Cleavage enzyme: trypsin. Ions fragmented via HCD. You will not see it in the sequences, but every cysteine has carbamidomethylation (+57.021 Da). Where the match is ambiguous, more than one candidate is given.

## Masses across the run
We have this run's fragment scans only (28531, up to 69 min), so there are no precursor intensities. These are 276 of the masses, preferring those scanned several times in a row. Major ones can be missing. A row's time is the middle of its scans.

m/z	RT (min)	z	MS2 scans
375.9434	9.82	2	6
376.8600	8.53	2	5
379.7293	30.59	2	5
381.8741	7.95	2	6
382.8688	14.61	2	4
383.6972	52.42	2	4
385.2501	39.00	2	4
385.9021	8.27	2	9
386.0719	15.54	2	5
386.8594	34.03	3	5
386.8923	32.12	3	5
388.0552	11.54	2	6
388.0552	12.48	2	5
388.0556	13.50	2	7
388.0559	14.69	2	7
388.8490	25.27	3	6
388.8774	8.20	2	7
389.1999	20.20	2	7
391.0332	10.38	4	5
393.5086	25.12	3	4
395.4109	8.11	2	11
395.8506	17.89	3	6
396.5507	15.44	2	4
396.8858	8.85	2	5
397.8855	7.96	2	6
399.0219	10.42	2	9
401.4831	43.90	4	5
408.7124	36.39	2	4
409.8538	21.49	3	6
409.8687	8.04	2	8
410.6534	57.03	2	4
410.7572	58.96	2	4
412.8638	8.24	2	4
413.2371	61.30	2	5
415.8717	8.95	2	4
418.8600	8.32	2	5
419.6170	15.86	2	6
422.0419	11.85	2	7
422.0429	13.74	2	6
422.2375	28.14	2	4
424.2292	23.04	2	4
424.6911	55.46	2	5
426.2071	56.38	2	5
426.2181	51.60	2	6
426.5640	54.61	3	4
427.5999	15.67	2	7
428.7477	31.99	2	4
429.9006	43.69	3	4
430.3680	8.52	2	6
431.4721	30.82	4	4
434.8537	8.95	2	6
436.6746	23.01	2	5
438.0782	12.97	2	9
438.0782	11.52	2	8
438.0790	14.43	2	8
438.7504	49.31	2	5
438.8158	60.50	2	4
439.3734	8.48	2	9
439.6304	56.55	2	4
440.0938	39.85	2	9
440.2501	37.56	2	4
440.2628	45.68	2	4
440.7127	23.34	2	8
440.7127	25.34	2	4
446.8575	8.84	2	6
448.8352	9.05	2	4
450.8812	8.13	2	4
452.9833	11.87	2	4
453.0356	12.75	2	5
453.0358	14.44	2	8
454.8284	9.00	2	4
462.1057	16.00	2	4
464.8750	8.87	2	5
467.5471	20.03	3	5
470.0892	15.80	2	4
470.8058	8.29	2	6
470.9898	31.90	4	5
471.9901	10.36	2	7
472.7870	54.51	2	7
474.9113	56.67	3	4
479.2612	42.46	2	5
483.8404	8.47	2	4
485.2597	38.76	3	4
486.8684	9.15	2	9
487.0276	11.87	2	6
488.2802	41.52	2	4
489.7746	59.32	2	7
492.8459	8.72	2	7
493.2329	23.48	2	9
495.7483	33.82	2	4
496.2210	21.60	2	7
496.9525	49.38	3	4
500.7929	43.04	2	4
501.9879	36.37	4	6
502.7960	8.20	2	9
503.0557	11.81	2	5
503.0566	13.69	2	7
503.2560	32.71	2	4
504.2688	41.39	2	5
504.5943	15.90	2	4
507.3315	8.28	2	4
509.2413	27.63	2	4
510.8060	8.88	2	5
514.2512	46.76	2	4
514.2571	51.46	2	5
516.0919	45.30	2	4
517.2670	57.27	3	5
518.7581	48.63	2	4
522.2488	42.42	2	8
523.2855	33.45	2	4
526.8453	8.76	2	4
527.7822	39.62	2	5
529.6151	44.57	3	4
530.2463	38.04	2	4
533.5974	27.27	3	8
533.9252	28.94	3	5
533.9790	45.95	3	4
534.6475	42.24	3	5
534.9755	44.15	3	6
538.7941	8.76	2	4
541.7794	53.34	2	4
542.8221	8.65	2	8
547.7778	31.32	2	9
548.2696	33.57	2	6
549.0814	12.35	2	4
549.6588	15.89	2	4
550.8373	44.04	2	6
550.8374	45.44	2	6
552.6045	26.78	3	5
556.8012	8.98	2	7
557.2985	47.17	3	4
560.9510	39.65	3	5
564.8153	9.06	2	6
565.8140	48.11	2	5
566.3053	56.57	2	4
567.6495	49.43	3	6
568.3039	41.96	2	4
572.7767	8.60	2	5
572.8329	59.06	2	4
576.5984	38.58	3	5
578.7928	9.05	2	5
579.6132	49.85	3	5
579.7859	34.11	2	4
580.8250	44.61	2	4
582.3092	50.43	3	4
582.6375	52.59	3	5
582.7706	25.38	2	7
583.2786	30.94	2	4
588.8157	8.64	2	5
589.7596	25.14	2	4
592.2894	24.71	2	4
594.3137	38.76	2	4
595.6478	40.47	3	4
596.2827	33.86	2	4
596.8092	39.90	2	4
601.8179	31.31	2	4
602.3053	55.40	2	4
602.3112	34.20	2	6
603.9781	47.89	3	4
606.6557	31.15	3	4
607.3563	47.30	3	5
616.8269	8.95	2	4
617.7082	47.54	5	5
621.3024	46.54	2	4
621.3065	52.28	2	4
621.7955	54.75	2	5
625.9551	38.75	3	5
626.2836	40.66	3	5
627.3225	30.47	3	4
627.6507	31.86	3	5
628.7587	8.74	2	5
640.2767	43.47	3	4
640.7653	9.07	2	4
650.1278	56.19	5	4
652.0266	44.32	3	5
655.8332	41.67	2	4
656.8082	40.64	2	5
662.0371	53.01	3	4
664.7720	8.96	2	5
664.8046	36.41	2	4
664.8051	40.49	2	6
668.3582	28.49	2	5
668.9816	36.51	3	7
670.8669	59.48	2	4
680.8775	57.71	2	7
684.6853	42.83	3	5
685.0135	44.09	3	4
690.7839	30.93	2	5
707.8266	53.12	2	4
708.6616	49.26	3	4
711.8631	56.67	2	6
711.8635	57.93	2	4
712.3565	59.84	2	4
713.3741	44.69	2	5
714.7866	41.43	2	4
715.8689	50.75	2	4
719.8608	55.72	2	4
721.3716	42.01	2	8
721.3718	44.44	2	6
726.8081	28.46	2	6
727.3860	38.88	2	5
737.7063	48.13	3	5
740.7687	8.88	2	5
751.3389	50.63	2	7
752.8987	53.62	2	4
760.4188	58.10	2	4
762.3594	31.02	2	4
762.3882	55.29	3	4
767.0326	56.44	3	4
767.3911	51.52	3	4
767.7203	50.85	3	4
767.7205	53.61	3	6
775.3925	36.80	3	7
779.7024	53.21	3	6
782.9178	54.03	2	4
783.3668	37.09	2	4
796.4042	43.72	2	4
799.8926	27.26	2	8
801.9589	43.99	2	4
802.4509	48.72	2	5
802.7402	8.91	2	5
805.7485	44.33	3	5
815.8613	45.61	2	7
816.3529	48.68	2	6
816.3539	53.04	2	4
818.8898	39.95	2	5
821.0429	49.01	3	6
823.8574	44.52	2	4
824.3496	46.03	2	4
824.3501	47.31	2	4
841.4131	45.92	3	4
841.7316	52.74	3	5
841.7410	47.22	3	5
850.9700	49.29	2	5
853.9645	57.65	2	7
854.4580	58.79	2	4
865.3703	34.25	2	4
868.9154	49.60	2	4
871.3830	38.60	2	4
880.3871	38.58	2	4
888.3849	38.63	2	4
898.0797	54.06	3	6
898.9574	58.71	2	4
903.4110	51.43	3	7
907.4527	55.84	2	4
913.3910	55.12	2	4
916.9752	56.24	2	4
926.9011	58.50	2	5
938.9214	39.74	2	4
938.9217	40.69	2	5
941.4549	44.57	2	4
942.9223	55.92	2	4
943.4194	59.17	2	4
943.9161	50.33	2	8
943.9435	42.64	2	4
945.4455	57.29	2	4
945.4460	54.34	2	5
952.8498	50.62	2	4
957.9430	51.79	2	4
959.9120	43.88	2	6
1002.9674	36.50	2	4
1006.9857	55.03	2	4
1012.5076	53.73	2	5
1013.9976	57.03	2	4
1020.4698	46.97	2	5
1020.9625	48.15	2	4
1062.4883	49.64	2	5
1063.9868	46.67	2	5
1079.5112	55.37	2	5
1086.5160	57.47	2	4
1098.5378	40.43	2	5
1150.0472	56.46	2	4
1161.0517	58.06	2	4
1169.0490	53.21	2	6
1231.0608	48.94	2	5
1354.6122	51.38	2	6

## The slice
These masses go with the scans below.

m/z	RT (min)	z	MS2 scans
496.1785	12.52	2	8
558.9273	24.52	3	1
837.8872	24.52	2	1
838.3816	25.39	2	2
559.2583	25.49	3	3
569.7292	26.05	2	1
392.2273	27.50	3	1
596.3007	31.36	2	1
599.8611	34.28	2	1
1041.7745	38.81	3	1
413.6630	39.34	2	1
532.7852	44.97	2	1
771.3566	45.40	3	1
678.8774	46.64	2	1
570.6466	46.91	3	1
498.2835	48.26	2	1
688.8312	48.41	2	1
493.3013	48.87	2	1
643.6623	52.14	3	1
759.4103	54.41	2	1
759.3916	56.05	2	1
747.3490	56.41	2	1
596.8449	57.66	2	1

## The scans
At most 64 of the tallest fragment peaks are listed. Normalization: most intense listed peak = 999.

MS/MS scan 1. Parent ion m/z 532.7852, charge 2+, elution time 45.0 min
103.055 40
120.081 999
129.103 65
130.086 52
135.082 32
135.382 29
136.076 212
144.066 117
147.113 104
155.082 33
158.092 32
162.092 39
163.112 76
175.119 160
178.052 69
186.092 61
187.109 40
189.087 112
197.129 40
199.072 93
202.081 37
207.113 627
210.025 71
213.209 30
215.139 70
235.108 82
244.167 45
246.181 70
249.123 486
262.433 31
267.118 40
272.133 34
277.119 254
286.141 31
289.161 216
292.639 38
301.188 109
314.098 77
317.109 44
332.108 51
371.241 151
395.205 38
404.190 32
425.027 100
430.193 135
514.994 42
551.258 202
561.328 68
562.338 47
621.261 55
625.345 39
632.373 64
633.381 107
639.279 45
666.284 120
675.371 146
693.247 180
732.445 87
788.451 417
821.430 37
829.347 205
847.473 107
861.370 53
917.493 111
Ion assignments: 120.081: imm. F; 129.103: y1-18; 130.086: y1-17; 147.113: y1; 246.181: y2; 249.123: a2; 277.119: b2; 317.109: int. NSD; 430.193: int. LNSD; 561.328: y5; 675.371: y6; 788.451: y7; 917.493: y8
Leading candidate: FELNSDIVK
Probability correct: 90%
Probable second peptide in the scan: SFYDFDNR (2+, m/z 532.23): 175.119: y1; 235.108: b2; 289.161: y2; 404.190: y3; 551.258: y4; 666.284: y5; 829.347: y6

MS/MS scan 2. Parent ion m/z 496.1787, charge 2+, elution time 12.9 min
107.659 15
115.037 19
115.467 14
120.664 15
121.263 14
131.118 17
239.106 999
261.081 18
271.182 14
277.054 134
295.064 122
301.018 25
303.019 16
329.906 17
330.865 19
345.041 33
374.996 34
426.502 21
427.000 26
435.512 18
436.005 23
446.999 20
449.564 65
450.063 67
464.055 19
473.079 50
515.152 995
Ion assignments: -
Leading candidate: unassigned

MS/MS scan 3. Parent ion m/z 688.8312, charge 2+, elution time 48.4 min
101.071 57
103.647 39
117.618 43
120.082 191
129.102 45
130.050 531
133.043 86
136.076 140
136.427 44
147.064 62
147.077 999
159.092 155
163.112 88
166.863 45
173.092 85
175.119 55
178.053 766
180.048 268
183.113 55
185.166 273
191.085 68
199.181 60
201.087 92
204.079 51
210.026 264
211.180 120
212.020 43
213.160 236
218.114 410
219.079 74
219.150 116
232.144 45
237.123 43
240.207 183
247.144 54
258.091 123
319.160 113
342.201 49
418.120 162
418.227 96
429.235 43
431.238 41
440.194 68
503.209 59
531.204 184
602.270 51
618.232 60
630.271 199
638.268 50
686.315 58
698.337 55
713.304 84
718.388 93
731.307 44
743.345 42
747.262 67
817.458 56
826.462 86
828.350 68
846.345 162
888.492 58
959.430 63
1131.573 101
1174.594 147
Ion assignments: 101.071: imm. Q; 130.050: y1-17; 133.043: imm. C(cam); 147.077: y1; 185.166: a2; 201.087: y2-17; 213.160: b2; 218.114: y2; 319.160: y3; 342.201: b3; 418.120: int. PCC; 418.227: y4; 429.235: b4; 531.204: int. PCCI; 630.271: int. PCCIV; 686.315: b6; 846.345: b7; 959.430: b8
Leading candidate: LVESPCCIVTAQ
Probability correct: 99%

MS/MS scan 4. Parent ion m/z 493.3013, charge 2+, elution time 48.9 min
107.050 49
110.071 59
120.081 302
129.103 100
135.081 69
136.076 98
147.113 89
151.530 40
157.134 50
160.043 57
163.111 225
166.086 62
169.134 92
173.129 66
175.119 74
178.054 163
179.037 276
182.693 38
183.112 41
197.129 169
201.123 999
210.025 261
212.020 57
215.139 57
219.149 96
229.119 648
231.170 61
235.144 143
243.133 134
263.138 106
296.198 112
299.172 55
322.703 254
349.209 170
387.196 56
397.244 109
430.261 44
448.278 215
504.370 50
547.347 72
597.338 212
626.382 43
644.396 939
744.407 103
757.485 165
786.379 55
Ion assignments: 129.103: y1-18; 147.113: y1; 169.134: int. PV-28; 197.129: int. PV; 201.123: a2; 229.119: b2; 296.198: int. PVV; 322.703: y6(2+); 349.209: y3; 397.244: int. PVVT; 448.278: y4; 547.347: y5; 626.382: y6-18; 644.396: y6; 757.485: y7
Leading candidate: DLLPVVTTK
Probability correct: 99%

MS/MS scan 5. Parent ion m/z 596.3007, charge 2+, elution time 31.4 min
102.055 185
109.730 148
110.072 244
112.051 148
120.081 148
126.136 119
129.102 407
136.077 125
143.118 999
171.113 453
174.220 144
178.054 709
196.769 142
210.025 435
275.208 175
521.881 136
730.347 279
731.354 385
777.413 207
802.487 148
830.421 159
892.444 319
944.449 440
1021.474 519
Ion assignments: 102.055: imm. E; 129.102: y1-18; 143.118: a2; 171.113: b2; 275.208: y2; 777.413: y6; 892.444: y7; 1021.474: y8
Leading candidate: AVEDLEMEKK
Probability correct: 85%

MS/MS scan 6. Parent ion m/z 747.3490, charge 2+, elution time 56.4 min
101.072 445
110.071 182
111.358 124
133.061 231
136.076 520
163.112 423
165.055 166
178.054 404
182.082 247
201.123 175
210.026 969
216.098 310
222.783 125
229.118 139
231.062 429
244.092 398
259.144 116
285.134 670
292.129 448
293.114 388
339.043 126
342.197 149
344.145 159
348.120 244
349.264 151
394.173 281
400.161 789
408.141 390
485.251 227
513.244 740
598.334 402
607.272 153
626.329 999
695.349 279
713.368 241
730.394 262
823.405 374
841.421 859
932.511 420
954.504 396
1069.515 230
Ion assignments: 101.072: imm. Q; 110.071: imm. H; 136.076: imm. Y; 182.082: y1; 201.123: int. LS; 216.098: int. SQ; 229.118: int. DL; 231.062: int. DD; 244.092: int. DQ; 285.134: b2; 292.129: y2-18; 293.114: y2-17; 344.145: int. LDD; 400.161: b3; 408.141: y3-17; 485.251: a4; 513.244: b4; 598.334: a5; 626.329: b5; 695.349: b6-18; 713.368: b6; 823.405: b7-18; 841.421: b7; 954.504: b8
Leading candidate: FHDLLSQLDDQY
Probability correct: 99%

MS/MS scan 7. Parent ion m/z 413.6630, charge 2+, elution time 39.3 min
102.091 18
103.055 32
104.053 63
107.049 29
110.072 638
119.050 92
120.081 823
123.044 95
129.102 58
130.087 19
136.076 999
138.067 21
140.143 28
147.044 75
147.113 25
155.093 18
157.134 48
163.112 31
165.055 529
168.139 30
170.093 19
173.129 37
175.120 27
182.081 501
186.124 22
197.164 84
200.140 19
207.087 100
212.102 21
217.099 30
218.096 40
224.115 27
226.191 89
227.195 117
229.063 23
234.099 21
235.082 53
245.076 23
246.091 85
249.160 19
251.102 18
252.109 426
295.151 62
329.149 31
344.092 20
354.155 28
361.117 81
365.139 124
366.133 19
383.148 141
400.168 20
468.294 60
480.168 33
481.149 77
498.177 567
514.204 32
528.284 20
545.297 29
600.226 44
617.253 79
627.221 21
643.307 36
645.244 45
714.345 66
Ion assignments: -
Leading candidate: no reliable match

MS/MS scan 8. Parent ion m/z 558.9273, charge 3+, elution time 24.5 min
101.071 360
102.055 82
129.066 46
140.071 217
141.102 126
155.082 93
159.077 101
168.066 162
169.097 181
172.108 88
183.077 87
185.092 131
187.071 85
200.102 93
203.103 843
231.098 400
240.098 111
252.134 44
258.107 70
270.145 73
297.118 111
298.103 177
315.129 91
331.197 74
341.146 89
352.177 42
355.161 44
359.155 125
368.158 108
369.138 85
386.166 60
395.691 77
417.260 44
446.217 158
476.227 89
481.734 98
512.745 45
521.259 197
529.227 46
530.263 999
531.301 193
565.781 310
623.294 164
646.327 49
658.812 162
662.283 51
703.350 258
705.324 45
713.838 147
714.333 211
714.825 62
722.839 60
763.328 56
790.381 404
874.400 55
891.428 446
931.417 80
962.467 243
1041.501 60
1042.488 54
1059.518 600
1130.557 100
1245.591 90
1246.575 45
Ion assignments: 101.071: imm. Q; 102.055: imm. E; 141.102: int. AP-28; 159.077: int. AD-28; 169.097: int. AP; 172.108: int. QA-28; 187.071: int. AD; 200.102: int. QA; 203.103: a2; 231.098: b2; 240.098: int. EQ-18; 252.134: int. PAT-18; 258.107: int. EQ; 270.145: int. PAT; 315.129: int. QAD; 341.146: b3-18; 352.177: y6(2+); 355.161: int. ADAP; 359.155: b3; 386.166: int. QADA; 395.691: y7(2+); 417.260: y3; 446.217: y8(2+); 481.734: y9(2+); 521.259: y10-18(2+); 529.227: int. PATSGD; 530.263: y10(2+); 531.301: y4; 565.781: y11(2+); 623.294: y12(2+); 646.327: y5; 658.812: y13(2+); 703.350: y6; 713.838: y14-18(2+); 714.333: y14-17(2+); 722.839: y14(2+); 790.381: y7; 874.400: y8-17; 891.428: y8; 962.467: y9; 1041.501: y10-18; 1042.488: y10-17; 1059.518: y10; 1130.557: y11; 1245.591: y12
Leading candidate: TEQADAPATSGDNNRK
Probability correct: 99%

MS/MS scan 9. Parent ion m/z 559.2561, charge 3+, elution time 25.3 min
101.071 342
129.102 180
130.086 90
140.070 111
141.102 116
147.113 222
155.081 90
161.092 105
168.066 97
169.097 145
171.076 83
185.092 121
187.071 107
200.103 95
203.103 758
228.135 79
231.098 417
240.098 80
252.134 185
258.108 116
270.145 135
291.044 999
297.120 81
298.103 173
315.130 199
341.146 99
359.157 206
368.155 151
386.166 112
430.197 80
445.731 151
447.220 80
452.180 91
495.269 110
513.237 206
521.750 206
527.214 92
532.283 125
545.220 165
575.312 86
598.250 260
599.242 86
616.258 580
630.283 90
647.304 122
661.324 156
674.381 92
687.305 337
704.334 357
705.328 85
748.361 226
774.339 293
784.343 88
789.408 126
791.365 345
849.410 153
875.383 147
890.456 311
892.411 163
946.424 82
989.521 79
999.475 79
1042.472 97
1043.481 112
Relative to scan 8, the neutral mass is about 0.99 Da heavier. Recurring here: that scan's b2 and b3. Shifted by that mass: that scan's y4 to 532.283, y5 to 647.304, y6 to 704.334, y7 to 791.365, y8 to 892.411.
Ion assignments: 101.071: imm. Q; 129.102: y1-18; 130.086: y1-17; 141.102: int. AP-28; 147.113: y1; 169.097: int. AP; 187.071: int. AD; 200.103: int. QA; 203.103: a2; 231.098: b2; 240.098: int. EQ-18; 252.134: int. PAT-18; 258.108: int. EQ; 270.145: int. PAT; 315.130: int. QAD; 341.146: b3-18; 359.157: b3; 386.166: int. QADA; 430.197: b4; 521.750: y10-18(2+); 527.214: b5-18; 532.283: y4; 545.220: b5; 598.250: b6-18; 616.258: b6; 630.283: y5-17; 647.304: y5; 687.305: y6-17; 704.334: y6; 774.339: y7-17; 784.343: b8; 791.365: y7; 875.383: y8-17; 892.411: y8; 946.424: y9-17; 1043.481: y10-17
Leading candidate: TEQADAPATSGDNNR[+0.9840]K
Probability correct: 90%

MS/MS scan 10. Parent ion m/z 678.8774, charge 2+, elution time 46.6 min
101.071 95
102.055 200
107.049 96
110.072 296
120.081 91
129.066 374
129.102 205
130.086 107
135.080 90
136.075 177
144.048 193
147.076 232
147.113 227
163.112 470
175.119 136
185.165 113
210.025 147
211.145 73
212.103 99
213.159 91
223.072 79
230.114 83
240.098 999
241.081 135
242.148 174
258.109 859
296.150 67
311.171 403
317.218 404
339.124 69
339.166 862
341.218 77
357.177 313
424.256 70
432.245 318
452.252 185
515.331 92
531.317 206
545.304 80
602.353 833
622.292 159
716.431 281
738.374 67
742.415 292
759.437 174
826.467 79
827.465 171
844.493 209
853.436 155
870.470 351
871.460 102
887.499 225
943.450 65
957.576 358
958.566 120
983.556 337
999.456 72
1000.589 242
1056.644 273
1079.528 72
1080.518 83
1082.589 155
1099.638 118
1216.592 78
Ion assignments: 101.071: imm. Q; 102.055: a1; 129.102: y1-18; 130.086: y1-17; 147.113: y1; 185.165: int. VL-28; 213.159: int. VL; 230.114: a2; 240.098: b2-18; 241.081: b2-17; 242.148: int. LQ; 258.109: b2; 317.218: y3; 339.166: b3-18; 341.218: int. QVL; 357.177: b3; 432.245: y4; 452.252: b4-18; 531.317: y5; 602.353: y6; 738.374: b6-17; 742.415: y7-17; 759.437: y7; 870.470: y8-17; 887.499: y8; 983.556: y9-17; 1000.589: y9; 1099.638: y10
Leading candidate: EQVLQR[+0.9840]AVDGLK
Probability correct: 90%

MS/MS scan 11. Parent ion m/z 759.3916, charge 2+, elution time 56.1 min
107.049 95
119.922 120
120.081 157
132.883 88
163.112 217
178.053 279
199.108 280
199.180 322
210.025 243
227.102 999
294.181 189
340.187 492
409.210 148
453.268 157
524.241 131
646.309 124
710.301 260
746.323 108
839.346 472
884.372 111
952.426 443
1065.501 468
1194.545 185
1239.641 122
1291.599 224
Ion assignments: 120.081: imm. F; 199.108: int. PE-28; 199.180: a2; 227.102: int. PE; 294.181: y2; 340.187: int. LPE; 409.210: y3; 453.268: b4; 524.241: y4; 646.309: y11(2+); 710.301: y6; 839.346: y7; 952.426: y8; 1065.501: y9; 1194.545: y10; 1291.599: y11
Leading candidate: LLPEIIEADDDFK
Probability correct: 99%

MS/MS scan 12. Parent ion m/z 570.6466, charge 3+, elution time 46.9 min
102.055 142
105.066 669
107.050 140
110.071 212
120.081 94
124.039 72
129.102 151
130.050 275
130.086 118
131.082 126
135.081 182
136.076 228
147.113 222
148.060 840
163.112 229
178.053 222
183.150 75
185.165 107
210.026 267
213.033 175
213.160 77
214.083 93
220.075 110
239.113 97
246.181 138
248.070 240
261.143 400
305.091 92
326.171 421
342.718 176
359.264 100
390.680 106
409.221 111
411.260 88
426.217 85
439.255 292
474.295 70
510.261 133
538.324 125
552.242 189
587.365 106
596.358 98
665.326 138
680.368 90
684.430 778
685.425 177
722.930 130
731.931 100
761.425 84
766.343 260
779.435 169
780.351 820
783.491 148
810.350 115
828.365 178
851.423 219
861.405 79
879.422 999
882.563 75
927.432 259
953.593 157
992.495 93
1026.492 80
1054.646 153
Ion assignments: 110.071: imm. H; 129.102: y1-18; 130.086: y1-17; 147.113: y1; 220.075: a2; 246.181: y2; 248.070: b2; 305.091: b3; 326.171: int. PLD; 342.718: y6(2+); 359.264: y3; 409.221: int. GITH; 439.255: int. PLDL; 474.295: y4; 538.324: int. PLDLV; 587.365: y5; 596.358: y11(2+); 684.430: y6; 722.930: y14-18(2+); 731.931: y14(2+); 783.491: y7; 810.350: b8-18; 828.365: b8; 882.563: y8; 927.432: b9; 953.593: y9; 1026.492: b10; 1054.646: y10
Leading candidate: SCGITHTAVVPLDLVK
Probability correct: 50%
Lower-ranked matches: SCGLTHTAVVPLDLVK (50%)
Mass alone cannot separate the I and L versions.

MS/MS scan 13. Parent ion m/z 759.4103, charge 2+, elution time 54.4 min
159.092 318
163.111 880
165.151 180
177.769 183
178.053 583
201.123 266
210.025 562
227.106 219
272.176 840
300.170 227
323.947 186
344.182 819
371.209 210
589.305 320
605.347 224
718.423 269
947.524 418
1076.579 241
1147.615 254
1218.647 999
Ion assignments: 159.092: imm. W; 272.176: a2; 300.170: b2; 371.209: b3; 605.347: y5; 718.423: y6; 947.524: y8; 1076.579: y9; 1147.615: y10; 1218.647: y11
Leading candidate: WIAAETQLPVSFR
Probability correct: 99%

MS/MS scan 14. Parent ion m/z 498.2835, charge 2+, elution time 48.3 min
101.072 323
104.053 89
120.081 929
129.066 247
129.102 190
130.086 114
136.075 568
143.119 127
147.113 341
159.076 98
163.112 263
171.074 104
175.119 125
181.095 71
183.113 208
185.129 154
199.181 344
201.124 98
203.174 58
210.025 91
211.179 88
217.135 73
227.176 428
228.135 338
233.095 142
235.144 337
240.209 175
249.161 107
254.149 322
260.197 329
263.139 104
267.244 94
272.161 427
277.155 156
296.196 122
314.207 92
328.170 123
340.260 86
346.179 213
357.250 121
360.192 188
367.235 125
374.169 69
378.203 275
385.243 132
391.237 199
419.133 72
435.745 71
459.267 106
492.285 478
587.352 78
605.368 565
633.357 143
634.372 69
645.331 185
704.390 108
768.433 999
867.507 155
Ion assignments: 101.072: a2; 104.053: imm. M; 129.066: b2; 129.102: y1-18; 130.086: y1-17; 136.075: imm. Y; 147.113: y1; 228.135: b3; 260.197: y2; 328.170: int. LTM-18; 346.179: int. LTM; 360.192: int. YLT-18; 378.203: int. YLT; 391.237: y3; 459.267: int. LTML; 492.285: y4; 605.368: y5; 768.433: y6; 867.507: y7
Leading candidate: GAVYLTMLK
Probability correct: 99%

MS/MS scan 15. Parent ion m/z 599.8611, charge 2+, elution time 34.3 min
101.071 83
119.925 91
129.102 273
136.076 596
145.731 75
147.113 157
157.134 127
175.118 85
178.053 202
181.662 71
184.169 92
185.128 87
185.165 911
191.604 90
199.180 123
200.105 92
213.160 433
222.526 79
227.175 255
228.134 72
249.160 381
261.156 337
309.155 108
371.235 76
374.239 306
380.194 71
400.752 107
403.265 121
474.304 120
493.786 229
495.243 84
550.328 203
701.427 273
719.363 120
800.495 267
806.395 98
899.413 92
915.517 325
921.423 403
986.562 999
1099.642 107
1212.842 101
Ion assignments: 101.071: imm. Q; 129.102: y1-18; 147.113: y1; 157.134: int. LA-28; 185.128: int. LA; 185.165: a2; 213.160: b2; 228.134: int. NL; 400.752: y7(2+); 403.265: y3; 474.304: y4; 493.786: y9(2+); 550.328: y10(2+); 701.427: y6; 800.495: y7; 915.517: y8; 986.562: y9; 1099.642: y10
Leading candidate: VLADVNLAQKK
Probability correct: 99%

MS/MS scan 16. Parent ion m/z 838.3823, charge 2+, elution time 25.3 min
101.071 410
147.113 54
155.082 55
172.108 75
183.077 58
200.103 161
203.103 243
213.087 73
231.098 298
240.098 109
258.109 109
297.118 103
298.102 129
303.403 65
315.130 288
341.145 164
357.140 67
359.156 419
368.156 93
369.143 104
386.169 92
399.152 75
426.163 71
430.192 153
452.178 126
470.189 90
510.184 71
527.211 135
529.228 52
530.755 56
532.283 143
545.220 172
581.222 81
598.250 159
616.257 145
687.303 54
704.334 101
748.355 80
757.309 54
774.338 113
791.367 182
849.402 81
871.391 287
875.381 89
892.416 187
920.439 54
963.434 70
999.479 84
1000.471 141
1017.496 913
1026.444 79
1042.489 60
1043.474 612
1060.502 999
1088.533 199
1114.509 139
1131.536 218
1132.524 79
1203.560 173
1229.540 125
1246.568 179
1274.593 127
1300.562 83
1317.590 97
Ion assignments: 101.071: imm. Q; 147.113: y1; 172.108: int. QA-28; 200.103: int. QA; 203.103: a2; 213.087: b2-18; 231.098: b2; 240.098: int. EQ-18; 258.109: int. EQ; 315.130: int. QAD; 341.145: b3-18; 359.156: b3; 386.169: int. QADA; 430.192: b4; 527.211: b5-18; 529.228: int. PATSGD; 530.755: y10(2+); 532.283: y4; 545.220: b5; 598.250: b6-18; 616.257: b6; 687.303: y6-17; 704.334: y6; 774.338: y7-17; 791.367: y7; 875.381: y8-17; 892.416: y8; 1042.489: y10-18; 1043.474: y10-17; 1060.502: y10; 1114.509: y11-17; 1131.536: y11; 1229.540: y12-17; 1246.568: y12; 1317.590: y13
Leading candidate: TEQADAPATSGDNN[+0.9840]RK
Probability correct: 35%
Lower-ranked matches: TEQADAPATSGDN[+0.9840]NRK (35%); TEQADAPATSGDNNR[+0.9840]K (15%)
The fragments leave the site open.

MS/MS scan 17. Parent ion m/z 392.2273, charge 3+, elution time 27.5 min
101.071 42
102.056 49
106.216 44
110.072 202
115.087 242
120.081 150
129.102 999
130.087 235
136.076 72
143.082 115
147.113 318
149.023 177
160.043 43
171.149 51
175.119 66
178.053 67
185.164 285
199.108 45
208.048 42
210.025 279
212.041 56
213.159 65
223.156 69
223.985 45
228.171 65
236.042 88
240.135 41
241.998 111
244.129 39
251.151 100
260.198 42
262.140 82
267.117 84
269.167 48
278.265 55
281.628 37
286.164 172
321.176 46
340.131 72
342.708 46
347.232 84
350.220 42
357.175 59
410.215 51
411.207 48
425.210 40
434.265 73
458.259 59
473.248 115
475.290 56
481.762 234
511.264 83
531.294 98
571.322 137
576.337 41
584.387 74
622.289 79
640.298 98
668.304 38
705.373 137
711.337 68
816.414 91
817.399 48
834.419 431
Ion assignments: 101.071: imm. Q; 102.056: imm. E; 129.102: y1-18; 130.087: y1-17; 147.113: y1; 185.164: a2; 213.159: b2; 260.198: y2; 347.232: y3; 458.259: y4-17; 473.248: y8-17(2+); 475.290: y4; 481.762: y8(2+); 531.294: y9(2+); 576.337: y5; 705.373: y6; 816.414: y7-18; 817.399: y7-17; 834.419: y7
Leading candidate: IVKEETQSLK
Probability correct: 99%

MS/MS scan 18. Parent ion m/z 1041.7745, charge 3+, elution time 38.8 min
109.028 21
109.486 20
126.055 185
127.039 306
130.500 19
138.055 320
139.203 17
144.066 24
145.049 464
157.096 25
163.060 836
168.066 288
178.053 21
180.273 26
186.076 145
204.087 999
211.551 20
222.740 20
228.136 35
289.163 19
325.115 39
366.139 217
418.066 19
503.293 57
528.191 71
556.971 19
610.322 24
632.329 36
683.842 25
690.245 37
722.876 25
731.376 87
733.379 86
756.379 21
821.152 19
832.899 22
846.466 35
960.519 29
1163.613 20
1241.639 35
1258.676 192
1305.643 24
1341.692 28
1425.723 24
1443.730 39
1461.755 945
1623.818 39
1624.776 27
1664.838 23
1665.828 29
Ion assignments: 138.055: ox HexNAc fragment; 144.066: ox HexNAc fragment; 157.096: b2; 168.066: ox HexNAc-2H2O; 186.076: ox HexNAc-H2O; 204.087: ox HexNAc; 228.136: b3; 289.163: y2; 366.139: ox HexHexNAc; 503.293: y4; 528.191: ox Hex2HexNAc; 610.322: b7-17; 632.329: y5; 731.376: Y1(2+); 733.379: y6; 756.379: b8; 846.466: y7; 960.519: y8; 1258.676: Y0; 1461.755: Y1; 1664.838: Y2; 1665.828: Y2 isotope
Leading candidate: GVAAN[+1864.6342]LTETLNR
Probability correct: 90%

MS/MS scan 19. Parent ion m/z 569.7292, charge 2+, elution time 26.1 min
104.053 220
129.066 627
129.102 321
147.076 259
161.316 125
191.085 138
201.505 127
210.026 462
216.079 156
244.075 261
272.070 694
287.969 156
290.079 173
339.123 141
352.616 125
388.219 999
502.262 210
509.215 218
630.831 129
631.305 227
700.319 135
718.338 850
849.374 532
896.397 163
Ion assignments: 104.053: imm. M; 129.102: y1-18; 272.070: b2-18; 290.079: b2; 388.219: y4; 502.262: y5; 631.305: y6; 718.338: y7; 849.374: y8
Leading candidate: ECMSENPSGK
Probability correct: 99%

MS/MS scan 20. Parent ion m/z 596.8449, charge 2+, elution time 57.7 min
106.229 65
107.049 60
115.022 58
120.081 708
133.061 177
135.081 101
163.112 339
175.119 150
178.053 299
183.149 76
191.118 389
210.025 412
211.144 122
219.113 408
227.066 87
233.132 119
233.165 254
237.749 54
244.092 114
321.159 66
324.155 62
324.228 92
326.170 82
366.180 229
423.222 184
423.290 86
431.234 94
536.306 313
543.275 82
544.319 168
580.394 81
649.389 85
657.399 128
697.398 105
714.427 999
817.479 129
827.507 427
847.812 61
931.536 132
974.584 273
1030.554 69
Ion assignments: 120.081: imm. F; 175.119: y1; 191.118: a2; 219.113: b2; 366.180: b3; 431.234: y3; 544.319: y4; 657.399: y5; 697.398: y6-17; 714.427: y6; 827.507: y7; 974.584: y8
Leading candidate: AFFIGLLQQR
Probability correct: 99%

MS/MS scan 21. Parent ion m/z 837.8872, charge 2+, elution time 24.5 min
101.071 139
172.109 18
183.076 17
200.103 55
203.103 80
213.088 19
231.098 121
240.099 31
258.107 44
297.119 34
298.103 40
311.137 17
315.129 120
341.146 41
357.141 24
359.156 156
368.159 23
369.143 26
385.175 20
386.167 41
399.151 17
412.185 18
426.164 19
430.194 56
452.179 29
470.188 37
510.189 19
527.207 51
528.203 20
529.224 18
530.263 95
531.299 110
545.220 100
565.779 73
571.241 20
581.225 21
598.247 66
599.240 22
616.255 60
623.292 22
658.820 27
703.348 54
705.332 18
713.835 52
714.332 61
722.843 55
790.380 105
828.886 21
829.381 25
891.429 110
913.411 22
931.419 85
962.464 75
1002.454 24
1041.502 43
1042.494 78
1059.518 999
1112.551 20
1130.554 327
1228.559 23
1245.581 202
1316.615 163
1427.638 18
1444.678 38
Same neutral mass as scan 8, at another charge and at about the same time. Recurring here: that scan's y9, y10, y10(2+), y11, y11(2+), y12, y12(2+) and y14(2+).
Ion assignments: 101.071: imm. Q; 172.109: int. QA-28; 200.103: int. QA; 203.103: a2; 213.088: b2-18; 231.098: b2; 240.099: int. EQ-18; 258.107: int. EQ; 315.129: int. QAD; 341.146: b3-18; 359.156: b3; 386.167: int. QADA; 412.185: b4-18; 430.194: b4; 527.207: b5-18; 529.224: int. PATSGD; 530.263: y10(2+); 531.299: y4; 545.220: b5; 565.779: y11(2+); 598.247: b6-18; 616.255: b6; 623.292: y12(2+); 703.348: y6; 713.835: y14-18(2+); 714.332: y14-17(2+); 722.843: y14(2+); 790.380: y7; 828.886: parent-18(2+); 829.381: parent-17(2+); 891.429: y8; 962.464: y9; 1041.502: y10-18; 1042.494: y10-17; 1059.518: y10; 1112.551: y11-18; 1130.554: y11; 1228.559: y12-17; 1245.581: y12; 1316.615: y13; 1427.638: y14-17; 1444.678: y14
Leading candidate: TEQADAPATSGDNNRK
Probability correct: 99%

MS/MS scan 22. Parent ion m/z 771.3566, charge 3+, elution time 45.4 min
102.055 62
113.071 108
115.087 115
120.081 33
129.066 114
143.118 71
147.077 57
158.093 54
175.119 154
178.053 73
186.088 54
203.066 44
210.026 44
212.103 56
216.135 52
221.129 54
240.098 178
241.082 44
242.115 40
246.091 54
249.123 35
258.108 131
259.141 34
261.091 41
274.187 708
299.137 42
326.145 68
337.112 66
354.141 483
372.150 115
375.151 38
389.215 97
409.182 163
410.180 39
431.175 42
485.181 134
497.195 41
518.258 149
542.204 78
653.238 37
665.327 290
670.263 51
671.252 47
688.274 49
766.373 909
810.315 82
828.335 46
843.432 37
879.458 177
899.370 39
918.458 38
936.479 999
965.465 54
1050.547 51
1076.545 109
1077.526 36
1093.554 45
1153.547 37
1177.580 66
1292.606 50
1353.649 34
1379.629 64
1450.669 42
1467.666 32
Ion assignments: -
Leading candidate: unidentified

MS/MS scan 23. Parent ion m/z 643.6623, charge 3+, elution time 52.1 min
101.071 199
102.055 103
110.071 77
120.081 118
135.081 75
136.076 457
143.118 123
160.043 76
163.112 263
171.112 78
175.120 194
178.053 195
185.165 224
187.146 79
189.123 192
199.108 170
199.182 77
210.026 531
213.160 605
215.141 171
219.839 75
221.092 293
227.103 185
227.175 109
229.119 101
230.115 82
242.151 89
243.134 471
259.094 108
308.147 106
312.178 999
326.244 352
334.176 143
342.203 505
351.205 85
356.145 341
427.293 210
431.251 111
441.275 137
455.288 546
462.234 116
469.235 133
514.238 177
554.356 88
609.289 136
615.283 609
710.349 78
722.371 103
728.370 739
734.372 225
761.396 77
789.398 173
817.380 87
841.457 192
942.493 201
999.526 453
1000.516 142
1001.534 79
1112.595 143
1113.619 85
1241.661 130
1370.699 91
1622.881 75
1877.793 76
Ion assignments: 101.071: imm. Q; 102.055: imm. E; 110.071: imm. H; 136.076: imm. Y; 143.118: int. GI-28; 171.112: int. GI; 175.120: y1; 187.146: int. TI-28; 199.108: int. PE-28; 199.182: int. IL-28; 215.141: int. TI; 221.092: b2; 227.103: int. PE; 227.175: int. IL; 242.151: int. IQ; 243.134: int. EL; 259.094: int. EE; 308.147: y5(2+); 312.178: y2; 334.176: b3; 356.145: int. PEE; 462.234: b4; 514.238: y4; 615.283: y5; 710.349: y6-18; 728.370: y6; 734.372: y13(2+); 789.398: y14-18(2+); 817.380: b7; 841.457: y7; 942.493: y8; 999.526: y9; 1112.595: y10; 1241.661: y11; 1370.699: y12
Leading candidate: YGIQPEELGTILTSDHR
Probability correct: 99%

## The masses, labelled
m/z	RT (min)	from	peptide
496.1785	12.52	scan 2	no label
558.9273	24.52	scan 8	TEQADAPATSGDNNRK
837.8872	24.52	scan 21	TEQADAPATSGDNNRK
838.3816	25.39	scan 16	TEQADAPATSGDNN[+0.9840]RK (site uncertain)
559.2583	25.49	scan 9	TEQADAPATSGDNNR[+0.9840]K
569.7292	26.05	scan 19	ECMSENPSGK
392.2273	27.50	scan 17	IVKEETQSLK
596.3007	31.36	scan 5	AVEDLEMEKK
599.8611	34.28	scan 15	VLADVNLAQKK
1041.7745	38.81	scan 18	GVAAN[+1864.6342]LTETLNR
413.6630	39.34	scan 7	no label
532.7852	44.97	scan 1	FELNSDIVK
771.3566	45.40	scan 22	no label
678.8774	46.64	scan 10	EQVLQR[+0.9840]AVDGLK
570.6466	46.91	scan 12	SCGITHTAVVPLDLVK (I or L uncertain)
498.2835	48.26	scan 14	GAVYLTMLK
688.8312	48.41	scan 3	LVESPCCIVTAQ
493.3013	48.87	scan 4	DLLPVVTTK
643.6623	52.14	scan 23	YGIQPEELGTILTSDHR
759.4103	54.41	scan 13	WIAAETQLPVSFR
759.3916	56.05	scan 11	LLPEIIEADDDFK
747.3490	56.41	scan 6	FHDLLSQLDDQY
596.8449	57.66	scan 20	AFFIGLLQQR